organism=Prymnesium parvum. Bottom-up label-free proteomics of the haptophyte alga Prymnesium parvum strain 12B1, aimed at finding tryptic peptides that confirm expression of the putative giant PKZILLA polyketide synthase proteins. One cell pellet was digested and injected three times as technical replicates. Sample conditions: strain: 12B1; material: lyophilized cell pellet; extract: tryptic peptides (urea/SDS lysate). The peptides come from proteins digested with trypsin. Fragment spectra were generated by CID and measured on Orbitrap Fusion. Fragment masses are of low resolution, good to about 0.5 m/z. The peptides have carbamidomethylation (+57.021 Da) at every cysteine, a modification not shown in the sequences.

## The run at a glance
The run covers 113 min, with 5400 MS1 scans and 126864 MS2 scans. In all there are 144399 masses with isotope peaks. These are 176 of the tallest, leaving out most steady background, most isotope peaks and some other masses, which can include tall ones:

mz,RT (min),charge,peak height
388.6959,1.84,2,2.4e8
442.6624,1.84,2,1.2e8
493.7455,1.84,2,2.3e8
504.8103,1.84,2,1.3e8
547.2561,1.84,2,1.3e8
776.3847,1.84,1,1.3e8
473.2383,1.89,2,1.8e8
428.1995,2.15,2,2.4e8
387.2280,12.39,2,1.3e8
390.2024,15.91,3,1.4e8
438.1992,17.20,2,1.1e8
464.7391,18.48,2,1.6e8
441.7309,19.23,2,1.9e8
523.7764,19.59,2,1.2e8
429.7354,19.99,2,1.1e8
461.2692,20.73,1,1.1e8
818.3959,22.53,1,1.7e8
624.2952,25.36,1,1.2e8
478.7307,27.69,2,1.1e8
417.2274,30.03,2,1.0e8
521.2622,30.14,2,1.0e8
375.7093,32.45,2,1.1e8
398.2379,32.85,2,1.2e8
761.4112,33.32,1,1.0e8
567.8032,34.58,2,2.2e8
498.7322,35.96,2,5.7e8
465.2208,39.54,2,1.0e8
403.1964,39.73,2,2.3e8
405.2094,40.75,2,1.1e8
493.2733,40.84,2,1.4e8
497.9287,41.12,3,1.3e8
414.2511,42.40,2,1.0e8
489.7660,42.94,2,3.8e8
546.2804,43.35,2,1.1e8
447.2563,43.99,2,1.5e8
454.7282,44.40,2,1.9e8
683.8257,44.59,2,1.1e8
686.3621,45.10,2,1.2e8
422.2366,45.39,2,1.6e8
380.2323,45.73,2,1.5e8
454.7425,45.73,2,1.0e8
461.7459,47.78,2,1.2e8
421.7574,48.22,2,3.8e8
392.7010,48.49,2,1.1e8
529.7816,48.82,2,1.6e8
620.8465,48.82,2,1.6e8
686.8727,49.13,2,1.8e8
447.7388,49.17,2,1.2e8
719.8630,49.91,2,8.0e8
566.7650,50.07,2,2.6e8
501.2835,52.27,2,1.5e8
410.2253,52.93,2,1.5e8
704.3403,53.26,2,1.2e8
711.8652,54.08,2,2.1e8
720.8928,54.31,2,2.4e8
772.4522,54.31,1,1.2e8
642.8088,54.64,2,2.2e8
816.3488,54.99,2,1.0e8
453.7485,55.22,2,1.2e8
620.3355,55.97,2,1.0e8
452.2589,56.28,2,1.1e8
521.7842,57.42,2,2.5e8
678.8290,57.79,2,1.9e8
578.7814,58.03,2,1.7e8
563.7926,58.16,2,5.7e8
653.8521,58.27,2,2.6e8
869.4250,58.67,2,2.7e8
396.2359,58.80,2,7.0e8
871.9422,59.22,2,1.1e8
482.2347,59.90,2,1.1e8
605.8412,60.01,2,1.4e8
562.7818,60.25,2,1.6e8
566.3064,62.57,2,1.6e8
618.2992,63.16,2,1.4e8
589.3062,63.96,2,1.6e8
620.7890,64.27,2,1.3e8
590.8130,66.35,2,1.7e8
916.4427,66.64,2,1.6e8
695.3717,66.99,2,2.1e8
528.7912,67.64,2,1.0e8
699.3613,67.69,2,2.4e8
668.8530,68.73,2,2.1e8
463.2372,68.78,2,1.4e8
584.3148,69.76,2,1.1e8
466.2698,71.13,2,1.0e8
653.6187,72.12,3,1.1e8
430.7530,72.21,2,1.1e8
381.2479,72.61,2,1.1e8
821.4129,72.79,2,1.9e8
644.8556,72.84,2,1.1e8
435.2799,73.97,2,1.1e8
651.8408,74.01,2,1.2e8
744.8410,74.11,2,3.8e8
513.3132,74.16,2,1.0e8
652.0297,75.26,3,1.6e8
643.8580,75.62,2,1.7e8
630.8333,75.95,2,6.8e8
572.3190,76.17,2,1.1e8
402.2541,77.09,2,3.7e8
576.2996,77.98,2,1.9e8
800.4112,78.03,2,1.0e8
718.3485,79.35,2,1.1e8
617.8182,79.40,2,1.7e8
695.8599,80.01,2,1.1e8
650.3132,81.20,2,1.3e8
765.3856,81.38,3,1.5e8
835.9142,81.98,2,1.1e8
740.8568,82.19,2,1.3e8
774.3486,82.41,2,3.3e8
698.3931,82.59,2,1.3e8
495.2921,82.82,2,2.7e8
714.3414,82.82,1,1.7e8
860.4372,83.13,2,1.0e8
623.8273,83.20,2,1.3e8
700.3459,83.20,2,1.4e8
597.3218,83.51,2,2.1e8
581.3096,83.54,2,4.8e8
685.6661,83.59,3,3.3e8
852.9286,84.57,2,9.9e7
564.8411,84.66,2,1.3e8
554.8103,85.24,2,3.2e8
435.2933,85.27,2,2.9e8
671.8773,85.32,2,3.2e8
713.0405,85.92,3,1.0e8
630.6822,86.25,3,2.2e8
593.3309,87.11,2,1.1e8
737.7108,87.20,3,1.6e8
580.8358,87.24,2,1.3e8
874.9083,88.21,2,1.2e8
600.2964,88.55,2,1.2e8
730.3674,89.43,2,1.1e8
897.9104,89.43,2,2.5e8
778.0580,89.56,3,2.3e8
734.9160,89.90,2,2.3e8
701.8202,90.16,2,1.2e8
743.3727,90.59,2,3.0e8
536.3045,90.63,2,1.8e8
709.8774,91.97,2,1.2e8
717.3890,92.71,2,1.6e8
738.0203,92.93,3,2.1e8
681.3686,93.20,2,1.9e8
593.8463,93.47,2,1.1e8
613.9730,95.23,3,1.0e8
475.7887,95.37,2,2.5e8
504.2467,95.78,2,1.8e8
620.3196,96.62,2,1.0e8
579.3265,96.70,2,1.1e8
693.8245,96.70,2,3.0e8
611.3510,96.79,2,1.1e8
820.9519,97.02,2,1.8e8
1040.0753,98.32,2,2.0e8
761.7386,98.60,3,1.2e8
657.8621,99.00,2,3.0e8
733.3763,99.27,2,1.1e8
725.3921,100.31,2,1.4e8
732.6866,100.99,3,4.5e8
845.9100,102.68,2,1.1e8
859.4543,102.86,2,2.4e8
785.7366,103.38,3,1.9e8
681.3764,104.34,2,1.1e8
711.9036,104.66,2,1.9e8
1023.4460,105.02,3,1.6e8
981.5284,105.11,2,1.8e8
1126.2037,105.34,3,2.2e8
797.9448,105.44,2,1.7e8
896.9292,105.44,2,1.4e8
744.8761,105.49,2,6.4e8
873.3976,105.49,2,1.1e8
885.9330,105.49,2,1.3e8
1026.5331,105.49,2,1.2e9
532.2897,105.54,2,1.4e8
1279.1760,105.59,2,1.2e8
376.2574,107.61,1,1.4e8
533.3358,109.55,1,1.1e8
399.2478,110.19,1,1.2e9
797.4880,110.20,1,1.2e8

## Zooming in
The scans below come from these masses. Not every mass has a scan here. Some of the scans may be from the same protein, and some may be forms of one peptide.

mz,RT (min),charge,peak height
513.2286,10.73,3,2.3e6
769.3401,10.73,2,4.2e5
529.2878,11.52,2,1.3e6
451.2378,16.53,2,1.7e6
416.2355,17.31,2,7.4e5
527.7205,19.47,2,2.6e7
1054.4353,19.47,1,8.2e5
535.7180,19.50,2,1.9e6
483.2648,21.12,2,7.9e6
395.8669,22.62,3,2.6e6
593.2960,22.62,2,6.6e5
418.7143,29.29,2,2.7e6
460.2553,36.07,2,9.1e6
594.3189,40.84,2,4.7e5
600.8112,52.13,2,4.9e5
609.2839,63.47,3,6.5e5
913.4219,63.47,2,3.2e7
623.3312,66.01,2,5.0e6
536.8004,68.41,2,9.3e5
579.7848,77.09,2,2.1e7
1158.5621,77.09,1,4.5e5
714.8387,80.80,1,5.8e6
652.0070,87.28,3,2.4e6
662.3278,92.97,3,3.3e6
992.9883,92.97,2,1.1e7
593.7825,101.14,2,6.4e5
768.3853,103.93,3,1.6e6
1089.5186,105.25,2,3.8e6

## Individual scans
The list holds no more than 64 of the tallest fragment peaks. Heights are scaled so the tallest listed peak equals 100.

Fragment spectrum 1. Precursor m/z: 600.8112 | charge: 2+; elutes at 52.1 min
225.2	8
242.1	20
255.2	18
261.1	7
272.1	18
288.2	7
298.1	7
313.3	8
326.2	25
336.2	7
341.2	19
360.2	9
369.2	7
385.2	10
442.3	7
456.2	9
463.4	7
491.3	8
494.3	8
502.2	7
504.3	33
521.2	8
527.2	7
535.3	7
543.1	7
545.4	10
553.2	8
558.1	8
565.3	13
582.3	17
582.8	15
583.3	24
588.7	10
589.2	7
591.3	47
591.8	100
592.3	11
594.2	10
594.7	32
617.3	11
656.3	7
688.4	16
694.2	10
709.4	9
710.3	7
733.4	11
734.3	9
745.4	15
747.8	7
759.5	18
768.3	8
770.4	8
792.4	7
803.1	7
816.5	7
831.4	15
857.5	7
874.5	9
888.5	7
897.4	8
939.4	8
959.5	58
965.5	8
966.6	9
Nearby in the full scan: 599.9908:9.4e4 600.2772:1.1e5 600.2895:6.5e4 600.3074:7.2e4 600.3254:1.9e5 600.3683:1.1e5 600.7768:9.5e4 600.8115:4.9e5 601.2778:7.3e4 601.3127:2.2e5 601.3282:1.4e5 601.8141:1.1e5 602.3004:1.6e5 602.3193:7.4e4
Candidate: LQAEAALAEER
Match confidence: 99%
Explained peaks:
225.2  b2-NH3
242.1  b2
313.3  b3
442.3  b4
504.3  y4
591.8  p-H2O^2+
617.3  y5
688.4  y6
759.5  y7
768.3  b8
888.5  y8
897.4  b9
959.5  y9

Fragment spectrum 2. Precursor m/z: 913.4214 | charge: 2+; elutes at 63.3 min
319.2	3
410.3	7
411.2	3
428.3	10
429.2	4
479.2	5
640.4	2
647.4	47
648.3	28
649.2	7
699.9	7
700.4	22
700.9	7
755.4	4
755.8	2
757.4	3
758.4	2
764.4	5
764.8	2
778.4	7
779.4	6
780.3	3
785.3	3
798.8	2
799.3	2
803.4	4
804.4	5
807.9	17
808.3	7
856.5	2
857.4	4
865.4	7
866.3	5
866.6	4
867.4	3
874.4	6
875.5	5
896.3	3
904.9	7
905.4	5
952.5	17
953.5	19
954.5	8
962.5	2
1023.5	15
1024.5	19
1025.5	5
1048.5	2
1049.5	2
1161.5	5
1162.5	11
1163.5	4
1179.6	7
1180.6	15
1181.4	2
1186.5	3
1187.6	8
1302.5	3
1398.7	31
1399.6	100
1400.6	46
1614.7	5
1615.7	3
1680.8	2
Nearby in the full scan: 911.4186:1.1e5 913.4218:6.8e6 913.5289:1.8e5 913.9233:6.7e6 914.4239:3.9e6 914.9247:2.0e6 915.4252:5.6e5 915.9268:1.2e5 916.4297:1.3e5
Candidate: LVSQPDYASSMPACATK
Match confidence: 99%
Explained peaks:
319.2  y3
410.3  b4-H2O
428.3  b4
429.2  b4 isotope
479.2  y4
640.4  b6
647.4  y6
699.9  y13^2+
778.4  y7
803.4  b7
856.5  b8-H2O
857.4  b8-NH3
865.4  y8
874.4  b8
952.5  y9
1023.5  y10
1048.5  b10
1162.5  b11-NH3
1163.5  b11-NH3 isotope
1179.6  b11
1186.5  y11
1398.7  y13

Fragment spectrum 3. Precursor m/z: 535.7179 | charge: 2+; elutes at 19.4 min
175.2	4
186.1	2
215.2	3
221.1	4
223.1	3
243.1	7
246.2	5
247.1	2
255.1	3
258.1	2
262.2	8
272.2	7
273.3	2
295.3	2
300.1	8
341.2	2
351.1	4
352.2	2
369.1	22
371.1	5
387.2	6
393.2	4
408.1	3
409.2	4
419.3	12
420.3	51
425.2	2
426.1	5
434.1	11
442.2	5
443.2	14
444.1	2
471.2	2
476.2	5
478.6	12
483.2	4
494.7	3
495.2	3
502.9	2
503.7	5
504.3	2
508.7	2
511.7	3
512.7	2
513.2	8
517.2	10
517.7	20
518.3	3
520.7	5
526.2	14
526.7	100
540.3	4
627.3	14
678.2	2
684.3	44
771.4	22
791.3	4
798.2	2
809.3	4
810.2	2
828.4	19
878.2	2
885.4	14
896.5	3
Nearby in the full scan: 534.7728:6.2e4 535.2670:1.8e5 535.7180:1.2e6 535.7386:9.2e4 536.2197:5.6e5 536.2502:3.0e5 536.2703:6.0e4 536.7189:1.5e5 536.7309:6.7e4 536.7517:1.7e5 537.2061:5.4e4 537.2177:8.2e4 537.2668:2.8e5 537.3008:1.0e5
Candidate: GGAGGSGSM[Oxidation]MSR
Match confidence: 80%
Close rivals: GGAGGSGSMM[Oxidation]SR (prob. 15%)
Explained peaks for the leading candidate:
175.2  y1
186.1  b3
215.2  a4
243.1  b4
262.2  y2
272.2  a5
300.1  b5
369.1  b6-H2O
387.2  b6
393.2  y3
426.1  b7-H2O
443.2  y9^2+
478.6  y10^2+
513.2  b8-H2O
526.7  p-H2O^2+
540.3  y4
627.3  y5
678.2  b9
684.3  y6
771.4  y7
791.3  b10-H2O
809.3  b10
810.2  b10 isotope
828.4  y8
885.4  y9

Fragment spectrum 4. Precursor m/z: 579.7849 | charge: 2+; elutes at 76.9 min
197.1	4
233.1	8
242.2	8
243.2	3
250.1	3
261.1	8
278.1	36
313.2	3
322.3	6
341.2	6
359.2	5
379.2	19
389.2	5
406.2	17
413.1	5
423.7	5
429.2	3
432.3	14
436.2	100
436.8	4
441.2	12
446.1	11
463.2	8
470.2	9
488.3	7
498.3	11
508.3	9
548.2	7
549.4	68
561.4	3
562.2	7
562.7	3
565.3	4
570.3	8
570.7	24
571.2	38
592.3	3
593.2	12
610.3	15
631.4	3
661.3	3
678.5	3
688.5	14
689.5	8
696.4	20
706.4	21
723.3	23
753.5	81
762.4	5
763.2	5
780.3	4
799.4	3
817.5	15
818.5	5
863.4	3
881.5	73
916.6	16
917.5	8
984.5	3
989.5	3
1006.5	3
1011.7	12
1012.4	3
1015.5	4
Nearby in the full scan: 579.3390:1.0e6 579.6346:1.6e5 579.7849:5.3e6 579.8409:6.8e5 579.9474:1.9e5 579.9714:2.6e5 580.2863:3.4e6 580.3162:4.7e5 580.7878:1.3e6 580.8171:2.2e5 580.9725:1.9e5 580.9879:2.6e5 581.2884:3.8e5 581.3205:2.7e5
Candidate: YNQGFIGGFR
Match confidence: 99%
Explained peaks:
250.1  a2
261.1  b2-NH3
278.1  b2
322.3  y2
379.2  y3
389.2  b3-NH3
406.2  b3
436.2  y4
441.2  y8^2+
446.1  b4-NH3
463.2  b4
498.3  y9^2+
549.4  y5
571.2  p-H2O^2+
592.3  b5-H2O
593.2  b5-NH3
610.3  b5
696.4  y6
706.4  b6-NH3
723.3  b6
753.5  y7
762.4  b7-H2O
780.3  b7
863.4  y8-H2O
881.5  y8
984.5  b9

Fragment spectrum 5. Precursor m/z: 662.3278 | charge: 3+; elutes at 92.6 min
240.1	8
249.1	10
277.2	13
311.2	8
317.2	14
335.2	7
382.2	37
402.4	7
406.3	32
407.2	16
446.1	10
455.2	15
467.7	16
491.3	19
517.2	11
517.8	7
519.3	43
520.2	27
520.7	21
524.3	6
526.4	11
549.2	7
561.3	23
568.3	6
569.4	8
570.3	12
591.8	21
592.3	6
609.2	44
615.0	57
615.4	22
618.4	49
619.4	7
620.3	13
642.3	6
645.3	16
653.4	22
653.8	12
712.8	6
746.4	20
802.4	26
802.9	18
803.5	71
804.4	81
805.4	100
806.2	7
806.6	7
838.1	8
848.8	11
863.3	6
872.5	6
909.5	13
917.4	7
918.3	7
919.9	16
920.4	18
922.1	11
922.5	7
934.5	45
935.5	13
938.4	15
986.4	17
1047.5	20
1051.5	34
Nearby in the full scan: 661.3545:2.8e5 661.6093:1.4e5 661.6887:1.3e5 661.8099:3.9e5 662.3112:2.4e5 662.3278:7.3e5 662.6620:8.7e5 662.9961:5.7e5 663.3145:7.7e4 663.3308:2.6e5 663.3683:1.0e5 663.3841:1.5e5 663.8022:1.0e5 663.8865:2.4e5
Candidate: AAPAAPADDGTIMGQGPFGLK
Match confidence: 99%
Explained peaks:
240.1  b3
311.2  b4
317.2  y3
382.2  b5
402.4  y8^2+
524.3  y10^2+
526.4  b12^2+
561.3  y5
591.8  b13^2+
618.4  y6
619.4  y6 isotope
620.3  b14^2+
712.8  b16^2+
746.4  y7
802.4  y16^2+
803.5  y8
838.1  y17^2+
863.3  b19^2+
917.4  y9-NH3
919.9  b20^2+
922.1  y19^2+
934.5  y9
935.5  y9 isotope
938.4  b11
1047.5  y10
1051.5  b12

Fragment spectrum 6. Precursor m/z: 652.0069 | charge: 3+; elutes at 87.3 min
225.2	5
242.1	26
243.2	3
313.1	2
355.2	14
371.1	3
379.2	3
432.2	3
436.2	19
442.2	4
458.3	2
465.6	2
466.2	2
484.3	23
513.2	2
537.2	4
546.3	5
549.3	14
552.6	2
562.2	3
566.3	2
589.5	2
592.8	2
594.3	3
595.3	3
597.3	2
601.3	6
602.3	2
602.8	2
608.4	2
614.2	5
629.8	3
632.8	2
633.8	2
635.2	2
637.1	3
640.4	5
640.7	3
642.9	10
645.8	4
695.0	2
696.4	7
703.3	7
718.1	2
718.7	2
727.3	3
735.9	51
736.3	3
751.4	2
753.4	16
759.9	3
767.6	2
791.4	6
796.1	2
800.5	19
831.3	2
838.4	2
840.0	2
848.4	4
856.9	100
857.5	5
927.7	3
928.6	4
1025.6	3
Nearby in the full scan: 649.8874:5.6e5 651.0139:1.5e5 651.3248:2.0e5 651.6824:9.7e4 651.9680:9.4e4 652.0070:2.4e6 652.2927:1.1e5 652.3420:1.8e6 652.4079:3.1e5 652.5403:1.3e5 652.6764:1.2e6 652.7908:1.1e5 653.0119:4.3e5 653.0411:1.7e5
Compared with scan 4, the neutral mass is about 795.44 Da heavier. Recurring here: scan 4's y3, y4, y5, y6 and y7.
Candidate: IQLEPSKYNQGFIGGFR
Match confidence: 99%
Explained peaks:
242.1  b2
355.2  b3
379.2  y3
436.2  y4
466.2  b4-H2O
484.3  b4
549.3  y5
601.3  b10^2+
629.8  b11^2+
696.4  y6
703.3  b12^2+
735.9  y13^2+
753.4  y7
759.9  b13^2+
800.5  y14^2+
856.9  y15^2+

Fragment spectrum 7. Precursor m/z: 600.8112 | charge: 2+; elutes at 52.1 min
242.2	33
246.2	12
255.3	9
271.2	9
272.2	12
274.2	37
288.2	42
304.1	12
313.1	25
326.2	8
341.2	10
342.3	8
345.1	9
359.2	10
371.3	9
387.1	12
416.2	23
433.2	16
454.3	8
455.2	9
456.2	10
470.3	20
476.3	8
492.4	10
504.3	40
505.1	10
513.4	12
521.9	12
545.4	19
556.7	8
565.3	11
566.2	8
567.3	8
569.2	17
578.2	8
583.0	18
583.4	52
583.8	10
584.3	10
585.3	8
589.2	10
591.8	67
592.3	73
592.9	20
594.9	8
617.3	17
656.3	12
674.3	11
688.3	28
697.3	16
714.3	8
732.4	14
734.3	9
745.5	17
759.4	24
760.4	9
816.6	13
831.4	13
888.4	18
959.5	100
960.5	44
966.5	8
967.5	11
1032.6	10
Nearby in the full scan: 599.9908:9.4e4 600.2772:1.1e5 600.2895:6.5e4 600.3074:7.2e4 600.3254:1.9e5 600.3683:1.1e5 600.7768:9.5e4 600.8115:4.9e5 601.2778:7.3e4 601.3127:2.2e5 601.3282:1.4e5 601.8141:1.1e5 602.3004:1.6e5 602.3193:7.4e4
The same precursor as scan 1 and at about the same time. The peaks in common include that scan's b2, b3, y4, y5, y6, y7, y8 and y9.
Candidate: LQAEAALAEER
Match confidence: 99%
Explained peaks:
242.2  b2
304.1  y2
313.1  b3
433.2  y3
504.3  y4
505.1  y4 isotope
513.4  b5
591.8  p-H2O^2+
617.3  y5
688.3  y6
697.3  b7
759.4  y7
760.4  y7 isotope
888.4  y8
959.5  y9
960.5  y9 isotope

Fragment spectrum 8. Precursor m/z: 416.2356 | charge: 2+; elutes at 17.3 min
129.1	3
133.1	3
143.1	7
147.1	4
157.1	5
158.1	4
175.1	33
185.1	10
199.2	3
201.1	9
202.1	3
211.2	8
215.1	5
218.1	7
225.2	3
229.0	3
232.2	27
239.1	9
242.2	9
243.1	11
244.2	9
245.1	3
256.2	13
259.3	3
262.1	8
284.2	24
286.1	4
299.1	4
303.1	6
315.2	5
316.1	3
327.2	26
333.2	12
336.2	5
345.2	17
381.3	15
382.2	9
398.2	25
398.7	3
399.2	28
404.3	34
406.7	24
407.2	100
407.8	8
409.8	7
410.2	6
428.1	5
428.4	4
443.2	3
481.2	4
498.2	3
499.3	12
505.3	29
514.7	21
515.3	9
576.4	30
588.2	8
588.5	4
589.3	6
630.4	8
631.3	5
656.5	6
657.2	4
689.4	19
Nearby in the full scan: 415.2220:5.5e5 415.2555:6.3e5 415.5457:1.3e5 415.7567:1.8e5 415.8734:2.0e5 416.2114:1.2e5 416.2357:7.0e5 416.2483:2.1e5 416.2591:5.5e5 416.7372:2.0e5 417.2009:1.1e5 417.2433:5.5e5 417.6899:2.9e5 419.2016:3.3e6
Candidate: AALATAASR
Match confidence: 99%
Explained peaks:
143.1  b2
157.1  y1-H2O
175.1  y1
256.2  b3
262.1  y2
315.2  y3-H2O
327.2  b4
333.2  y3
345.2  y7^2+
404.3  y4
407.2  p-H2O^2+
428.4  b5
499.3  b6
505.3  y5
576.4  y6
689.4  y7

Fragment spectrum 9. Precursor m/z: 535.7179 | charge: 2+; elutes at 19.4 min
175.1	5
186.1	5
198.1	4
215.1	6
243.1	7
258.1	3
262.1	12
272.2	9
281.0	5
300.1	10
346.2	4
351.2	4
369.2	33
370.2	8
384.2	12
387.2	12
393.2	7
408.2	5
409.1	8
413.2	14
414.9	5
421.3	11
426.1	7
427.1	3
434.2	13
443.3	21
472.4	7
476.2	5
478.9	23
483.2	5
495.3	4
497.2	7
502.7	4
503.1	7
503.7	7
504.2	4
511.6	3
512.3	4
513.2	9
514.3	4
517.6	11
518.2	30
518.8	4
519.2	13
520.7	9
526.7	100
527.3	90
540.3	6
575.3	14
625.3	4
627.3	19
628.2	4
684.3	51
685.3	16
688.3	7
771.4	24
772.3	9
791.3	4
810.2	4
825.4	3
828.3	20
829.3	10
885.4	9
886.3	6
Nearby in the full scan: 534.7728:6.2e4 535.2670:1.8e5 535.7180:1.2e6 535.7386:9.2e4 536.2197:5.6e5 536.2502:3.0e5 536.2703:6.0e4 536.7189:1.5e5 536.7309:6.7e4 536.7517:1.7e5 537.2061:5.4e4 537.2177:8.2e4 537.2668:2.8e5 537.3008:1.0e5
Candidate: GGAGGSGSMM[Oxidation]SR
Match confidence: 55%
Close rivals: GGAGGSGSM[Oxidation]MSR (prob. 45%)
Explained peaks for the leading candidate:
175.1  y1
186.1  b3
215.1  a4
243.1  b4
262.1  y2
272.2  a5
300.1  b5
369.2  b6-H2O
370.2  b6-H2O isotope
387.2  b6
409.1  y3
426.1  b7-H2O
434.2  y9-H2O^2+
443.3  y9^2+
478.9  y10^2+
513.2  b8-H2O
514.3  b8-H2O isotope
526.7  p-H2O^2+
540.3  y4
627.3  y5
628.2  y5 isotope
684.3  y6
685.3  y6 isotope
771.4  y7
772.3  y7 isotope
791.3  b10-H2O
810.2  y8-H2O
828.3  y8
829.3  y8 isotope
885.4  y9
886.3  y9 isotope

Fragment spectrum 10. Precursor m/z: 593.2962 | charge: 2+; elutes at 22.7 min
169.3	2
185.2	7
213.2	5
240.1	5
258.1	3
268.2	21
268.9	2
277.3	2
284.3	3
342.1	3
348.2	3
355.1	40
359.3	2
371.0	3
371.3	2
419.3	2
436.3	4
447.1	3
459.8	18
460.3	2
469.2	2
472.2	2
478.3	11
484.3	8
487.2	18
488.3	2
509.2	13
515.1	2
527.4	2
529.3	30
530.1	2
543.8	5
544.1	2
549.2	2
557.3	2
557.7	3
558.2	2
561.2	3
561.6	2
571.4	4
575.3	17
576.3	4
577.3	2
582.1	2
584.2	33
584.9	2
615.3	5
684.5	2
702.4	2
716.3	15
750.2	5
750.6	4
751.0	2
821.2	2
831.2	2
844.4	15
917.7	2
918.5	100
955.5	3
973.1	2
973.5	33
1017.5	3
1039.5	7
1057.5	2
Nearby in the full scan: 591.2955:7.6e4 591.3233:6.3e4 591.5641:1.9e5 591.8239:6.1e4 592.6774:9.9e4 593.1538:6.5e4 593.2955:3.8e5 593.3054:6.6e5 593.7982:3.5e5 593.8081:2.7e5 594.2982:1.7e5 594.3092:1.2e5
Candidate: VIEQTMEAHK
Match confidence: 99%
Explained peaks:
185.2  a2
213.2  b2
284.3  y2
342.1  b3
355.1  y3
478.3  y8-H2O^2+
484.3  y4
487.2  y8^2+
543.8  y9^2+
571.4  b5
584.2  p-H2O^2+
615.3  y5
684.5  b6-H2O
702.4  b6
716.3  y6
844.4  y7
955.5  y8-H2O
973.5  y8
1039.5  b9

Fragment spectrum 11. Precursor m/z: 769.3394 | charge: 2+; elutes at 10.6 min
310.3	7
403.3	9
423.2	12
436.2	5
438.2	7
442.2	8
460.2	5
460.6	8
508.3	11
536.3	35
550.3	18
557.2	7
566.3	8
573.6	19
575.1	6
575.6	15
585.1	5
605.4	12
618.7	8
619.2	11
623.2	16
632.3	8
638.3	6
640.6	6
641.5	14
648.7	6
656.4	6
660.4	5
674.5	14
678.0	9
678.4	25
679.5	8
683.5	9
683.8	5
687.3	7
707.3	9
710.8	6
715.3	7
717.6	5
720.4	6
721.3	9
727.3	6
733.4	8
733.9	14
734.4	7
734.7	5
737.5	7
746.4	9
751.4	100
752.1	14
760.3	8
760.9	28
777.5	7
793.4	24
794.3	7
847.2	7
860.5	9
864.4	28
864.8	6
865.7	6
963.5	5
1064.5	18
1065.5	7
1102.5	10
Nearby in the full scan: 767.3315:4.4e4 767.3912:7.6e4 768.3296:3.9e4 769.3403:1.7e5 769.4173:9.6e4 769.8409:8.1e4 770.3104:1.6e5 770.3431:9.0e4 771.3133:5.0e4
Candidate: ATEGDTVADKNCEK
Match confidence: 99%
Explained peaks:
436.2  y3
550.3  y4
557.2  b6-H2O
575.1  b6
619.2  y11^2+
656.4  b7-H2O
660.4  y5-H2O
674.5  b7
678.4  y5
679.5  y5 isotope
683.5  y12^2+
727.3  b8-H2O
733.9  y13^2+
760.3  p-H2O^2+
793.4  y6
794.3  y6 isotope
860.5  b9
864.4  y7
963.5  y8
1064.5  y9
1065.5  y9 isotope
1102.5  b11

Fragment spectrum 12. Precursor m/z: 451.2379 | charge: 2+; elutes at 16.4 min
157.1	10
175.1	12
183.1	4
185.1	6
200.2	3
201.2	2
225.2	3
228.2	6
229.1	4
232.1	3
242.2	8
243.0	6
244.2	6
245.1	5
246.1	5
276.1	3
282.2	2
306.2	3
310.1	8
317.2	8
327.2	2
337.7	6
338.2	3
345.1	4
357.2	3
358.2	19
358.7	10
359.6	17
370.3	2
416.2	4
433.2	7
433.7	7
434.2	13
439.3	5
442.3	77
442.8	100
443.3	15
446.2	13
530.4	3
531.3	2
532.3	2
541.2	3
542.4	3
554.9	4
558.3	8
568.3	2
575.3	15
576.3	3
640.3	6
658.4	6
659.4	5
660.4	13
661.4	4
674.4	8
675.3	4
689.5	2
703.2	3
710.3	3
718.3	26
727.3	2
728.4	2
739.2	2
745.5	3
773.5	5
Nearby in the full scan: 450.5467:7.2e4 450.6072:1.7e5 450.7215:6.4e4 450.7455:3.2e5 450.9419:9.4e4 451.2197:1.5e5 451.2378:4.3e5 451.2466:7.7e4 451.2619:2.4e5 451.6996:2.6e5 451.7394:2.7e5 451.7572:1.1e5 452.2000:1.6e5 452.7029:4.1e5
Candidate: QVVEEAAR
Match confidence: 99%
Explained peaks:
157.1  y1-H2O
175.1  y1
200.2  a2
246.1  y2
310.1  b3-NH3
317.2  y3
327.2  b3
439.3  b4-NH3
442.3  p-H2O^2+
446.2  y4
558.3  y5-NH3
568.3  b5-NH3
575.3  y5
576.3  y5 isotope
674.4  y6
675.3  y6 isotope
727.3  b7
773.5  y7

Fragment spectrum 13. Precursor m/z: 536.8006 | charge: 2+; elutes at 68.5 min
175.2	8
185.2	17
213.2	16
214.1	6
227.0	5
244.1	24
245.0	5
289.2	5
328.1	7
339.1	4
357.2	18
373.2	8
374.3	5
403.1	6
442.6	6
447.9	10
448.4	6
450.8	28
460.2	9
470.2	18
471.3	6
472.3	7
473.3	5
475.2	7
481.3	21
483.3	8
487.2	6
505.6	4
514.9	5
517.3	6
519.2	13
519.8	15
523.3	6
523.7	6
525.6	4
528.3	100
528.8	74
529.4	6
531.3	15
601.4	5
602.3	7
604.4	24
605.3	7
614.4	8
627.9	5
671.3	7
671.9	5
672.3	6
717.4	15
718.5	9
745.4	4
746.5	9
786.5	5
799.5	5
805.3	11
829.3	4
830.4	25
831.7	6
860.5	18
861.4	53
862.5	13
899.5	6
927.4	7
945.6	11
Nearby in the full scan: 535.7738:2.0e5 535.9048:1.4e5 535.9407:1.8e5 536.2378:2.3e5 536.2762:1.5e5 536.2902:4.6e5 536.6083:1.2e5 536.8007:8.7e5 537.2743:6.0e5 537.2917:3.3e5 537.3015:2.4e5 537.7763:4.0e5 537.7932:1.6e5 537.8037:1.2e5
Candidate: VLDGSEALLR
Match confidence: 99%
Explained peaks:
175.2  y1
185.2  a2
213.2  b2
328.1  b3
357.2  a4
528.8  p-NH3^2+
671.3  y6-NH3
745.4  y7
860.5  y8

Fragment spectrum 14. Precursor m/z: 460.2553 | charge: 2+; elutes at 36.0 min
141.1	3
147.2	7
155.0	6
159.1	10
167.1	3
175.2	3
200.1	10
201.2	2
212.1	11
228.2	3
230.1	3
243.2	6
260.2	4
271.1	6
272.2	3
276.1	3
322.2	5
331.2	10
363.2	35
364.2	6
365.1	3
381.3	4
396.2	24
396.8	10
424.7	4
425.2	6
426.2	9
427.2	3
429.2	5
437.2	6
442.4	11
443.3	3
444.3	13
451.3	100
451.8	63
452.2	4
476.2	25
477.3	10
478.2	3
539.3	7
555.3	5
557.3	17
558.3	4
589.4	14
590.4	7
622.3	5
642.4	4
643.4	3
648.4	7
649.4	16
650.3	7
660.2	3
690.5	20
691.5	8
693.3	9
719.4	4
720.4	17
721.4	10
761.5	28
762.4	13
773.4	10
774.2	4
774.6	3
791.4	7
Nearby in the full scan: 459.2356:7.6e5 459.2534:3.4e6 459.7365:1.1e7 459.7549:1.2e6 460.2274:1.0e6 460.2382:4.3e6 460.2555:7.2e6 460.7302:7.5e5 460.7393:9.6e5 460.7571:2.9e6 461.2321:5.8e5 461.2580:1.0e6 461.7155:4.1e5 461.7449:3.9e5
Candidate: GTATILSEK
Match confidence: 99%
Explained peaks:
141.1  b2-H2O
147.2  y1
159.1  b2
212.1  b3-H2O
230.1  b3
276.1  y2
331.2  b4
363.2  y3
364.2  y3 isotope
381.3  y7^2+
426.2  b5-H2O
427.2  b5-H2O isotope
444.3  b5
451.3  p-H2O^2+
476.2  y4
477.3  y4 isotope
539.3  b6-H2O
557.3  b6
558.3  b6 isotope
589.4  y5
590.4  y5 isotope
690.5  y6
691.5  y6 isotope
761.5  y7
762.4  y7 isotope
773.4  b8
774.2  b8 isotope

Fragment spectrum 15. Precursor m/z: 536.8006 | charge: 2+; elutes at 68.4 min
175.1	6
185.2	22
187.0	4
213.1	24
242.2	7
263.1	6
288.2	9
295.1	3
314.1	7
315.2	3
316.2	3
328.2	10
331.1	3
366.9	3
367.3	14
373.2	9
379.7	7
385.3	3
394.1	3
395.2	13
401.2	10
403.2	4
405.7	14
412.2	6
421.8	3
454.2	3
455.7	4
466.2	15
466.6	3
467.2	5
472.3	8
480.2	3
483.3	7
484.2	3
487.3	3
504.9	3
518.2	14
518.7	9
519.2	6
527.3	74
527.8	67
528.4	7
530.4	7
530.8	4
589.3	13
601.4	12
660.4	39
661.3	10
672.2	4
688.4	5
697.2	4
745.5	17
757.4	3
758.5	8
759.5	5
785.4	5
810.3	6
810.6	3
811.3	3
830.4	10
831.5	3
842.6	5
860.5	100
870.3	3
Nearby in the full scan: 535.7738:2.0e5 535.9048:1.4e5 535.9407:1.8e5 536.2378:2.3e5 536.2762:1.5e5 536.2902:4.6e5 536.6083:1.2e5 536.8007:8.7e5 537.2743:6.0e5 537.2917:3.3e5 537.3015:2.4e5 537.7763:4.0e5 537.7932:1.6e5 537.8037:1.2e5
Same precursor as scan 13 and at about the same time. Recurring here: scan 13's b2, b3, y1, y7 and y8.
Candidate: VLDGSEALLR
Match confidence: 99%
Explained peaks:
175.1  y1
185.2  a2
213.1  b2
288.2  y2
328.2  b3
367.3  b4-H2O
373.2  y7^2+
385.3  b4
401.2  y3
472.3  y4
487.3  y9^2+
527.8  p-H2O^2+
601.4  y5
688.4  y6
745.5  y7
757.4  a8
785.4  b8
860.5  y8

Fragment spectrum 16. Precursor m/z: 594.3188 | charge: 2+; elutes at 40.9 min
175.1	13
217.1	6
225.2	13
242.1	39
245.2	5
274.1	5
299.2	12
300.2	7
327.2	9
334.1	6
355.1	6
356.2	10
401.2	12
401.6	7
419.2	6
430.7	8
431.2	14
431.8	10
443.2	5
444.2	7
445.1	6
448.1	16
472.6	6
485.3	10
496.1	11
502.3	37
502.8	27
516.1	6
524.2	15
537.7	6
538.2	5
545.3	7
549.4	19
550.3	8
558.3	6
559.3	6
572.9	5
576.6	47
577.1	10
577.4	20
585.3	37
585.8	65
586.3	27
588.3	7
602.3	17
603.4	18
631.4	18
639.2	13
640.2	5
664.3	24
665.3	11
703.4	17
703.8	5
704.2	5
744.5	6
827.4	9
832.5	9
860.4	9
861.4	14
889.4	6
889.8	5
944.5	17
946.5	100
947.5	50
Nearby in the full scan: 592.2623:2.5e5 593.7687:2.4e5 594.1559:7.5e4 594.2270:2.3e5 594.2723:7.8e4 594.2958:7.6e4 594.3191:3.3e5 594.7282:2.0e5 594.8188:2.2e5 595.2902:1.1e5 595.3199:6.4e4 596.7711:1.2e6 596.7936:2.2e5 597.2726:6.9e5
Candidate: LQGGETGTGLVR
Match confidence: 99%
Explained peaks:
175.1  y1
225.2  b2-NH3
242.1  b2
274.1  y2
299.2  b3
356.2  b4
444.2  y4
485.3  b5
537.7  y11^2+
545.3  y5
558.3  a6
585.8  p-H2O^2+
602.3  y6
703.4  y7
744.5  b8
832.5  y8
889.4  y9
946.5  y10
947.5  y10 isotope

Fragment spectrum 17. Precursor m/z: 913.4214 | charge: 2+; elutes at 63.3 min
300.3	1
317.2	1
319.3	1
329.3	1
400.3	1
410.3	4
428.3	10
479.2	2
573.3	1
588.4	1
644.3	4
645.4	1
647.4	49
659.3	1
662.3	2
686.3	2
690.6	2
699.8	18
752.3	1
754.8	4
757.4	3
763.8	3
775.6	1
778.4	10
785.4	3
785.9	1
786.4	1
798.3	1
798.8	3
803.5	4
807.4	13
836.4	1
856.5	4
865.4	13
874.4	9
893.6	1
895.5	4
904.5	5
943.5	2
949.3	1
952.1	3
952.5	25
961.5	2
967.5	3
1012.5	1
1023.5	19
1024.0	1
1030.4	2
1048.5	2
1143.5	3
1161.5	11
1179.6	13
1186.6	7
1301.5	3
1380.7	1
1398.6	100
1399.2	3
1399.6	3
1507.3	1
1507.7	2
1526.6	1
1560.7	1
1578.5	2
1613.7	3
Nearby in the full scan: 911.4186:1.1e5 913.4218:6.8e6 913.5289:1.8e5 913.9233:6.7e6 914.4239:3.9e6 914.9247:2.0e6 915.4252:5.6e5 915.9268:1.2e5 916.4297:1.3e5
The same precursor as scan 2 and at about the same time. The peaks in common include that scan's y6, y7, y8, y9, y10, y11, y13 and y13^2+.
Candidate: LVSQPDYASSMPACATK
Match confidence: 99%
Explained peaks:
300.3  b3
319.3  y3
410.3  b4-H2O
428.3  b4
479.2  y4
647.4  y6
699.8  y13^2+
763.8  y14^2+
778.4  y7
785.4  b7-H2O
803.5  b7
807.4  y15^2+
856.5  b8-H2O
865.4  y8
874.4  b8
904.5  p-H2O^2+
943.5  b9-H2O
952.5  y9
961.5  b9
1023.5  y10
1030.4  b10-H2O
1048.5  b10
1161.5  b11-H2O
1179.6  b11
1186.6  y11
1301.5  y12
1398.6  y13
1507.7  b14
1613.7  y15

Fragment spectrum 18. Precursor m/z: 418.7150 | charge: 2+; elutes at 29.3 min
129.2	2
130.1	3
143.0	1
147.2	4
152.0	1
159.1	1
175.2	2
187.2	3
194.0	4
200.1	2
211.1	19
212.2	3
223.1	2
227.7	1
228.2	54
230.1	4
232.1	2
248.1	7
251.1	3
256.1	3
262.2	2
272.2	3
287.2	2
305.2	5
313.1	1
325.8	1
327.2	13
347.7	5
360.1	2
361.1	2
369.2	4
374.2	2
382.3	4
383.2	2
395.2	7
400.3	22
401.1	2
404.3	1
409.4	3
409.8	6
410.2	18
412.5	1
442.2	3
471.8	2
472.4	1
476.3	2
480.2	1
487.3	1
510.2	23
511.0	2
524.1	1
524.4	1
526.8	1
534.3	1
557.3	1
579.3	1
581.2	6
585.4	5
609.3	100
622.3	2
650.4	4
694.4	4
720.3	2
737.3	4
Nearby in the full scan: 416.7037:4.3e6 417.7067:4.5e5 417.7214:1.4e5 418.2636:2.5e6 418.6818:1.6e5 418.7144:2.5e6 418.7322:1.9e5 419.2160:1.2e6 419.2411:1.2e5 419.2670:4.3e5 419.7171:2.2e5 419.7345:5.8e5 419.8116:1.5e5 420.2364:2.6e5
Candidate: VQVDYGR
Match confidence: 99%
Explained peaks:
175.2  y1
200.1  a2
211.1  b2-NH3
228.2  b2
305.2  y5^2+
327.2  b3
369.2  y6^2+
395.2  y3
409.8  p-H2O^2+
442.2  b4
510.2  y4
609.3  y5
737.3  y6

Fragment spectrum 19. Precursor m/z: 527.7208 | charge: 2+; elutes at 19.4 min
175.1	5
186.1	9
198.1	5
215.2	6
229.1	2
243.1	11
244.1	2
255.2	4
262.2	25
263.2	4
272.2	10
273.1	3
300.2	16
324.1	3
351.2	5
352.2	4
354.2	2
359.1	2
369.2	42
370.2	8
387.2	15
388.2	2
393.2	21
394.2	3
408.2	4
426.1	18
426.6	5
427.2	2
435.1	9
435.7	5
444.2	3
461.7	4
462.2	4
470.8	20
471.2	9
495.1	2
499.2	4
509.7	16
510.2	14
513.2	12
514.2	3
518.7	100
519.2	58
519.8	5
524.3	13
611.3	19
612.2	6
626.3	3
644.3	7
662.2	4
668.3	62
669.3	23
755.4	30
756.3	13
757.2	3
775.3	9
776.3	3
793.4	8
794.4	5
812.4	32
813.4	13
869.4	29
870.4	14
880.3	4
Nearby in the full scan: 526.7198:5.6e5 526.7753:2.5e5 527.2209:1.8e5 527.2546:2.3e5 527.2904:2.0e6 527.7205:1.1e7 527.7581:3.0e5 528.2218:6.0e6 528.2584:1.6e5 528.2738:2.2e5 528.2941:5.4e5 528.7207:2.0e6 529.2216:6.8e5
Candidate: GGAGGSGSMMSR
Match confidence: 99%
Explained peaks:
175.1  y1
186.1  b3
215.2  a4
243.1  b4
262.2  y2
272.2  a5
300.2  b5
359.1  a6
369.2  b6-H2O
370.2  b6-H2O isotope
387.2  b6
388.2  b6 isotope
393.2  y3
394.2  y3 isotope
426.1  b7-H2O or y9-H2O^2+
435.1  y9^2+
444.2  b7
470.8  y10^2+
499.2  y11^2+
513.2  b8-H2O
514.2  b8-H2O isotope
518.7  p-H2O^2+
524.3  y4
611.3  y5
612.2  y5 isotope
644.3  b9-H2O
662.2  b9
668.3  y6
669.3  y6 isotope
755.4  y7
756.3  y7 isotope
775.3  b10-H2O
776.3  b10-H2O isotope
793.4  b10
812.4  y8
813.4  y8 isotope
869.4  y9
870.4  y9 isotope
880.3  b11

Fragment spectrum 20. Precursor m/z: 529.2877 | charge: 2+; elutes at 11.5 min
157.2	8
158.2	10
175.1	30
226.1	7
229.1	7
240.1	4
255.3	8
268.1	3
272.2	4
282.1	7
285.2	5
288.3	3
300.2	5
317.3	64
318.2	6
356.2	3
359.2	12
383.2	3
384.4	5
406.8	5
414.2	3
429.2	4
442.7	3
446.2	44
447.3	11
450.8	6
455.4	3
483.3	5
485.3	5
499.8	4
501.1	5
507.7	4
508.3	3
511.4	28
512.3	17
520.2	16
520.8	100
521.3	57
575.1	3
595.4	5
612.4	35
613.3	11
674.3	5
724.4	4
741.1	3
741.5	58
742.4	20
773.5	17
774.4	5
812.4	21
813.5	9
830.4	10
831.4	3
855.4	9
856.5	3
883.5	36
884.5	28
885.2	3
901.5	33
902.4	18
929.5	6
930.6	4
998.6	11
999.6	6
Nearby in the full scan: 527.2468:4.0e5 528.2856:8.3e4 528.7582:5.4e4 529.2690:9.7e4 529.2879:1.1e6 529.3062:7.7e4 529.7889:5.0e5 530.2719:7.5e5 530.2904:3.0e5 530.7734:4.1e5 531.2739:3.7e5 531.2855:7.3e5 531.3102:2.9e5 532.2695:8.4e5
Compared with scan 12, the neutral mass is about 156.10 Da heavier. The peaks in common include that scan's y1, y3, y4, y6 and y7. Moved by the same mass: that scan's b3 to 483.3 (b4 here), b7 to 883.5 (b8 here).
Candidate: RQVVEEAAR
Match confidence: 99%
Explained peaks:
157.2  y1-H2O
158.2  y1-NH3
175.1  y1
229.1  y2-NH3
268.1  b2-NH3
285.2  b2
288.3  y5^2+
300.2  y3-NH3
317.3  y3
356.2  a3
384.4  b3
429.2  y4-NH3
446.2  y4
447.3  y4 isotope
455.4  a4
483.3  b4
520.2  p-H2O^2+
595.4  b5-NH3
612.4  b5
613.3  b5 isotope
674.3  y6
724.4  b6-NH3
741.5  b6
742.4  b6 isotope
773.5  y7
774.4  y7 isotope
812.4  b7
813.5  b7 isotope
883.5  b8
901.5  y8
902.4  y8 isotope

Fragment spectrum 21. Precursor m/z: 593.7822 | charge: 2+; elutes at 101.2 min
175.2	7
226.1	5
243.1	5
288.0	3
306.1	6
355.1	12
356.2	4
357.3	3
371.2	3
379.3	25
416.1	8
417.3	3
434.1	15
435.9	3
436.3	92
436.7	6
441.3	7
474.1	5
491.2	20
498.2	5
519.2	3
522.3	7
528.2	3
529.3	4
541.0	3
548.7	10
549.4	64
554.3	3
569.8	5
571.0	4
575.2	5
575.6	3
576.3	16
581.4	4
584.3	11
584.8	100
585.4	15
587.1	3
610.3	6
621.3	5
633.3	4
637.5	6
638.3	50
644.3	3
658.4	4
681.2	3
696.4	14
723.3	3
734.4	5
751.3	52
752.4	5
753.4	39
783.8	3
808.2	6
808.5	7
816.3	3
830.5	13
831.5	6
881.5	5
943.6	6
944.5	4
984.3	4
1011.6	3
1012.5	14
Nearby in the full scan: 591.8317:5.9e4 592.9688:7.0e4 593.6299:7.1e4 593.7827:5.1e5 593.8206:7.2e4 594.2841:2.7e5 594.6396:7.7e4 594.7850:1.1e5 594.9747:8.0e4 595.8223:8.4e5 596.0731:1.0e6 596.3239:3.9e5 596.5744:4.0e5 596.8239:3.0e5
Against scan 4, the neutral mass is about 27.99 Da heavier. Recurring here: that scan's y3, y4, y5, y6, y7, y8 and y8^2+. Moved by the same mass: that scan's b2 to 306.1, b3 to 434.1, b4 to 491.2, b5 to 638.3, b6 to 751.3.
Candidate: [Formyl]-YNQGFIGGFR
Match confidence: 90%
Explained peaks:
175.2  y1
288.0  b2-H2O
306.1  b2
379.3  y3
416.1  b3-H2O
434.1  b3
436.3  y4
441.3  y8^2+
474.1  b4-NH3
491.2  b4
549.4  y5
584.8  p-H2O^2+
610.3  a5
621.3  b5-NH3
638.3  b5
696.4  y6
734.4  b6-NH3
751.3  b6
752.4  b6 isotope
753.4  y7
808.5  b7
881.5  y8
1012.5  b9

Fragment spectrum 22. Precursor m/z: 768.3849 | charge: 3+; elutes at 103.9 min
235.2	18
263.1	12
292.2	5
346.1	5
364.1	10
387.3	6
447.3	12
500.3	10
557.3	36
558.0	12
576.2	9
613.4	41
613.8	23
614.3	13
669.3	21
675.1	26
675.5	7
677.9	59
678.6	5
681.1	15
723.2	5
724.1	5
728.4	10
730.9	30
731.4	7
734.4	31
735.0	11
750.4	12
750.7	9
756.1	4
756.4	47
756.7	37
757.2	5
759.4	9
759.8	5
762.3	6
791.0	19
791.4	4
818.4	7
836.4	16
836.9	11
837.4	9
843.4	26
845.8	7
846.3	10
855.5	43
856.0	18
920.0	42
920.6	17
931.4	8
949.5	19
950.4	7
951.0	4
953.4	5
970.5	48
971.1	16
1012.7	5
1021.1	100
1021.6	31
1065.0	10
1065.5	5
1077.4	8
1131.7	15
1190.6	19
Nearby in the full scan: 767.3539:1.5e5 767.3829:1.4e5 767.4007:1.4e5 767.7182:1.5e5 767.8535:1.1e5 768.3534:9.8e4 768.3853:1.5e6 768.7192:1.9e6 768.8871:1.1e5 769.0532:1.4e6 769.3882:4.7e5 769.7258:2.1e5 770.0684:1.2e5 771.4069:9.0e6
Candidate: DFTTEELIQLNRDDPELVR
Match confidence: 99%
Explained peaks:
235.2  a2
263.1  b2
346.1  b3-H2O
364.1  b3
387.3  y3
447.3  b4-H2O
500.3  y8^2+
557.3  y9^2+
576.2  b5-H2O
613.4  y5
613.8  y10^2+ or y15^3+
677.9  y11^2+
681.1  y17^3+
723.2  b6
728.4  y6
730.9  b12^2+
734.4  y12^2+
791.0  y13^2+
818.4  b7-H2O
836.4  b7
836.9  b14-H2O^2+
843.4  y7
845.8  b14^2+
855.5  y14^2+
920.0  y15^2+
949.5  b8
950.4  b8 isotope
970.5  y16^2+
1021.1  y17^2+
1065.0  b18^2+
1077.4  b9
1190.6  b10

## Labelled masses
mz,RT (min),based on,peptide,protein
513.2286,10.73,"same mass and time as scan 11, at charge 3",ATEGDTVADKNCEK,Proteasome subunit beta (A0AB34K2H2)
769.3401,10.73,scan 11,ATEGDTVADKNCEK,Proteasome subunit beta (A0AB34K2H2)
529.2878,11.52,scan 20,RQVVEEAAR,"1-deoxy-D-xylulose 5-phosphate reductoisomerase, apicoplastic (A0AB34JEX5)"
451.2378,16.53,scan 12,QVVEEAAR,"1-deoxy-D-xylulose 5-phosphate reductoisomerase, apicoplastic (A0AB34JEX5)"
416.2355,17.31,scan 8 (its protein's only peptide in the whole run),AALATAASR,Uncharacterized protein (A0AB34ISP5) (rests on one peptide)
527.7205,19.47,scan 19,GGAGGSGSMMSR,Mitochondrial phosphate carrier protein (A0AB34K9N9)
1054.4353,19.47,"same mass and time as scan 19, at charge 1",GGAGGSGSMMSR,Mitochondrial phosphate carrier protein (A0AB34K9N9)
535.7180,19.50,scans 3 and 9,GGAGGSGSM[Oxidation]MSR (site uncertain),Mitochondrial phosphate carrier protein (A0AB34K9N9)
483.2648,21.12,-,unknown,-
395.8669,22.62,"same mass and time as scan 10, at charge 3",VIEQTMEAHK,"1-deoxy-D-xylulose 5-phosphate reductoisomerase, apicoplastic (A0AB34JEX5)"
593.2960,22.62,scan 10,VIEQTMEAHK,"1-deoxy-D-xylulose 5-phosphate reductoisomerase, apicoplastic (A0AB34JEX5)"
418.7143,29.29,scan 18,VQVDYGR,"1-deoxy-D-xylulose 5-phosphate reductoisomerase, apicoplastic (A0AB34JEX5)"
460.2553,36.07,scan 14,GTATILSEK,Proteasome subunit beta (A0AB34K2H2)
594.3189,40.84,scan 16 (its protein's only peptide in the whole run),LQGGETGTGLVR,tripeptidyl-peptidase II (A0AB34IYD7) (rests on one peptide)
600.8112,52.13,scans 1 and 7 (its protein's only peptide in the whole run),LQAEAALAEER,Centrosomal protein of 162 kDa (A0AB34JH83) (rests on one peptide)
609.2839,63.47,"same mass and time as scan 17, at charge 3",LVSQPDYASSMPACATK,Mitochondrial phosphate carrier protein (A0AB34K9N9)
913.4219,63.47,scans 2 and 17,LVSQPDYASSMPACATK,Mitochondrial phosphate carrier protein (A0AB34K9N9)
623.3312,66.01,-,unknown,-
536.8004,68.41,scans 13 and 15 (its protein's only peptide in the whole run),VLDGSEALLR,Amine oxidase domain-containing protein (A0AB34JT75) (rests on one peptide)
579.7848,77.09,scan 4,YNQGFIGGFR,Mitochondrial phosphate carrier protein (A0AB34K9N9)
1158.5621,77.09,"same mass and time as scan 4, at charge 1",YNQGFIGGFR,Mitochondrial phosphate carrier protein (A0AB34K9N9)
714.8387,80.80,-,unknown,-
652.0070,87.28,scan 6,IQLEPSKYNQGFIGGFR,Mitochondrial phosphate carrier protein (A0AB34K9N9)
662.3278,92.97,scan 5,AAPAAPADDGTIMGQGPFGLK,Mitochondrial phosphate carrier protein (A0AB34K9N9)
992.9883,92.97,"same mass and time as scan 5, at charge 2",AAPAAPADDGTIMGQGPFGLK,Mitochondrial phosphate carrier protein (A0AB34K9N9)
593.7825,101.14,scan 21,[Formyl]-YNQGFIGGFR,Mitochondrial phosphate carrier protein (A0AB34K9N9)
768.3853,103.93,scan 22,DFTTEELIQLNRDDPELVR,"1-deoxy-D-xylulose 5-phosphate reductoisomerase, apicoplastic (A0AB34JEX5)"
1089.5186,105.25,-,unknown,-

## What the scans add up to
- Scans 2, 3, 4, 5, 6, 9, 17, 19 and 21: 5 peptides of Mitochondrial phosphate carrier protein (AB1Y20_000962, A0AB34K9N9). These scans cover residues 26-46, 76-92, 174-190 and 278-289 of its 346 residues.
- Scans 10, 12, 18, 20 and 22: 5 peptides of 1-deoxy-D-xylulose 5-phosphate reductoisomerase, apicoplastic (AB1Y20_022848, A0AB34JEX5). These scans cover residues 230-248, 335-341, 409-418 and 439-447 of its 455 residues.
- Scans 11 and 14: 2 peptides of Proteasome subunit beta (AB1Y20_016108, A0AB34K2H2). These scans cover residues 63-76 and 249-257 of its 277 residues.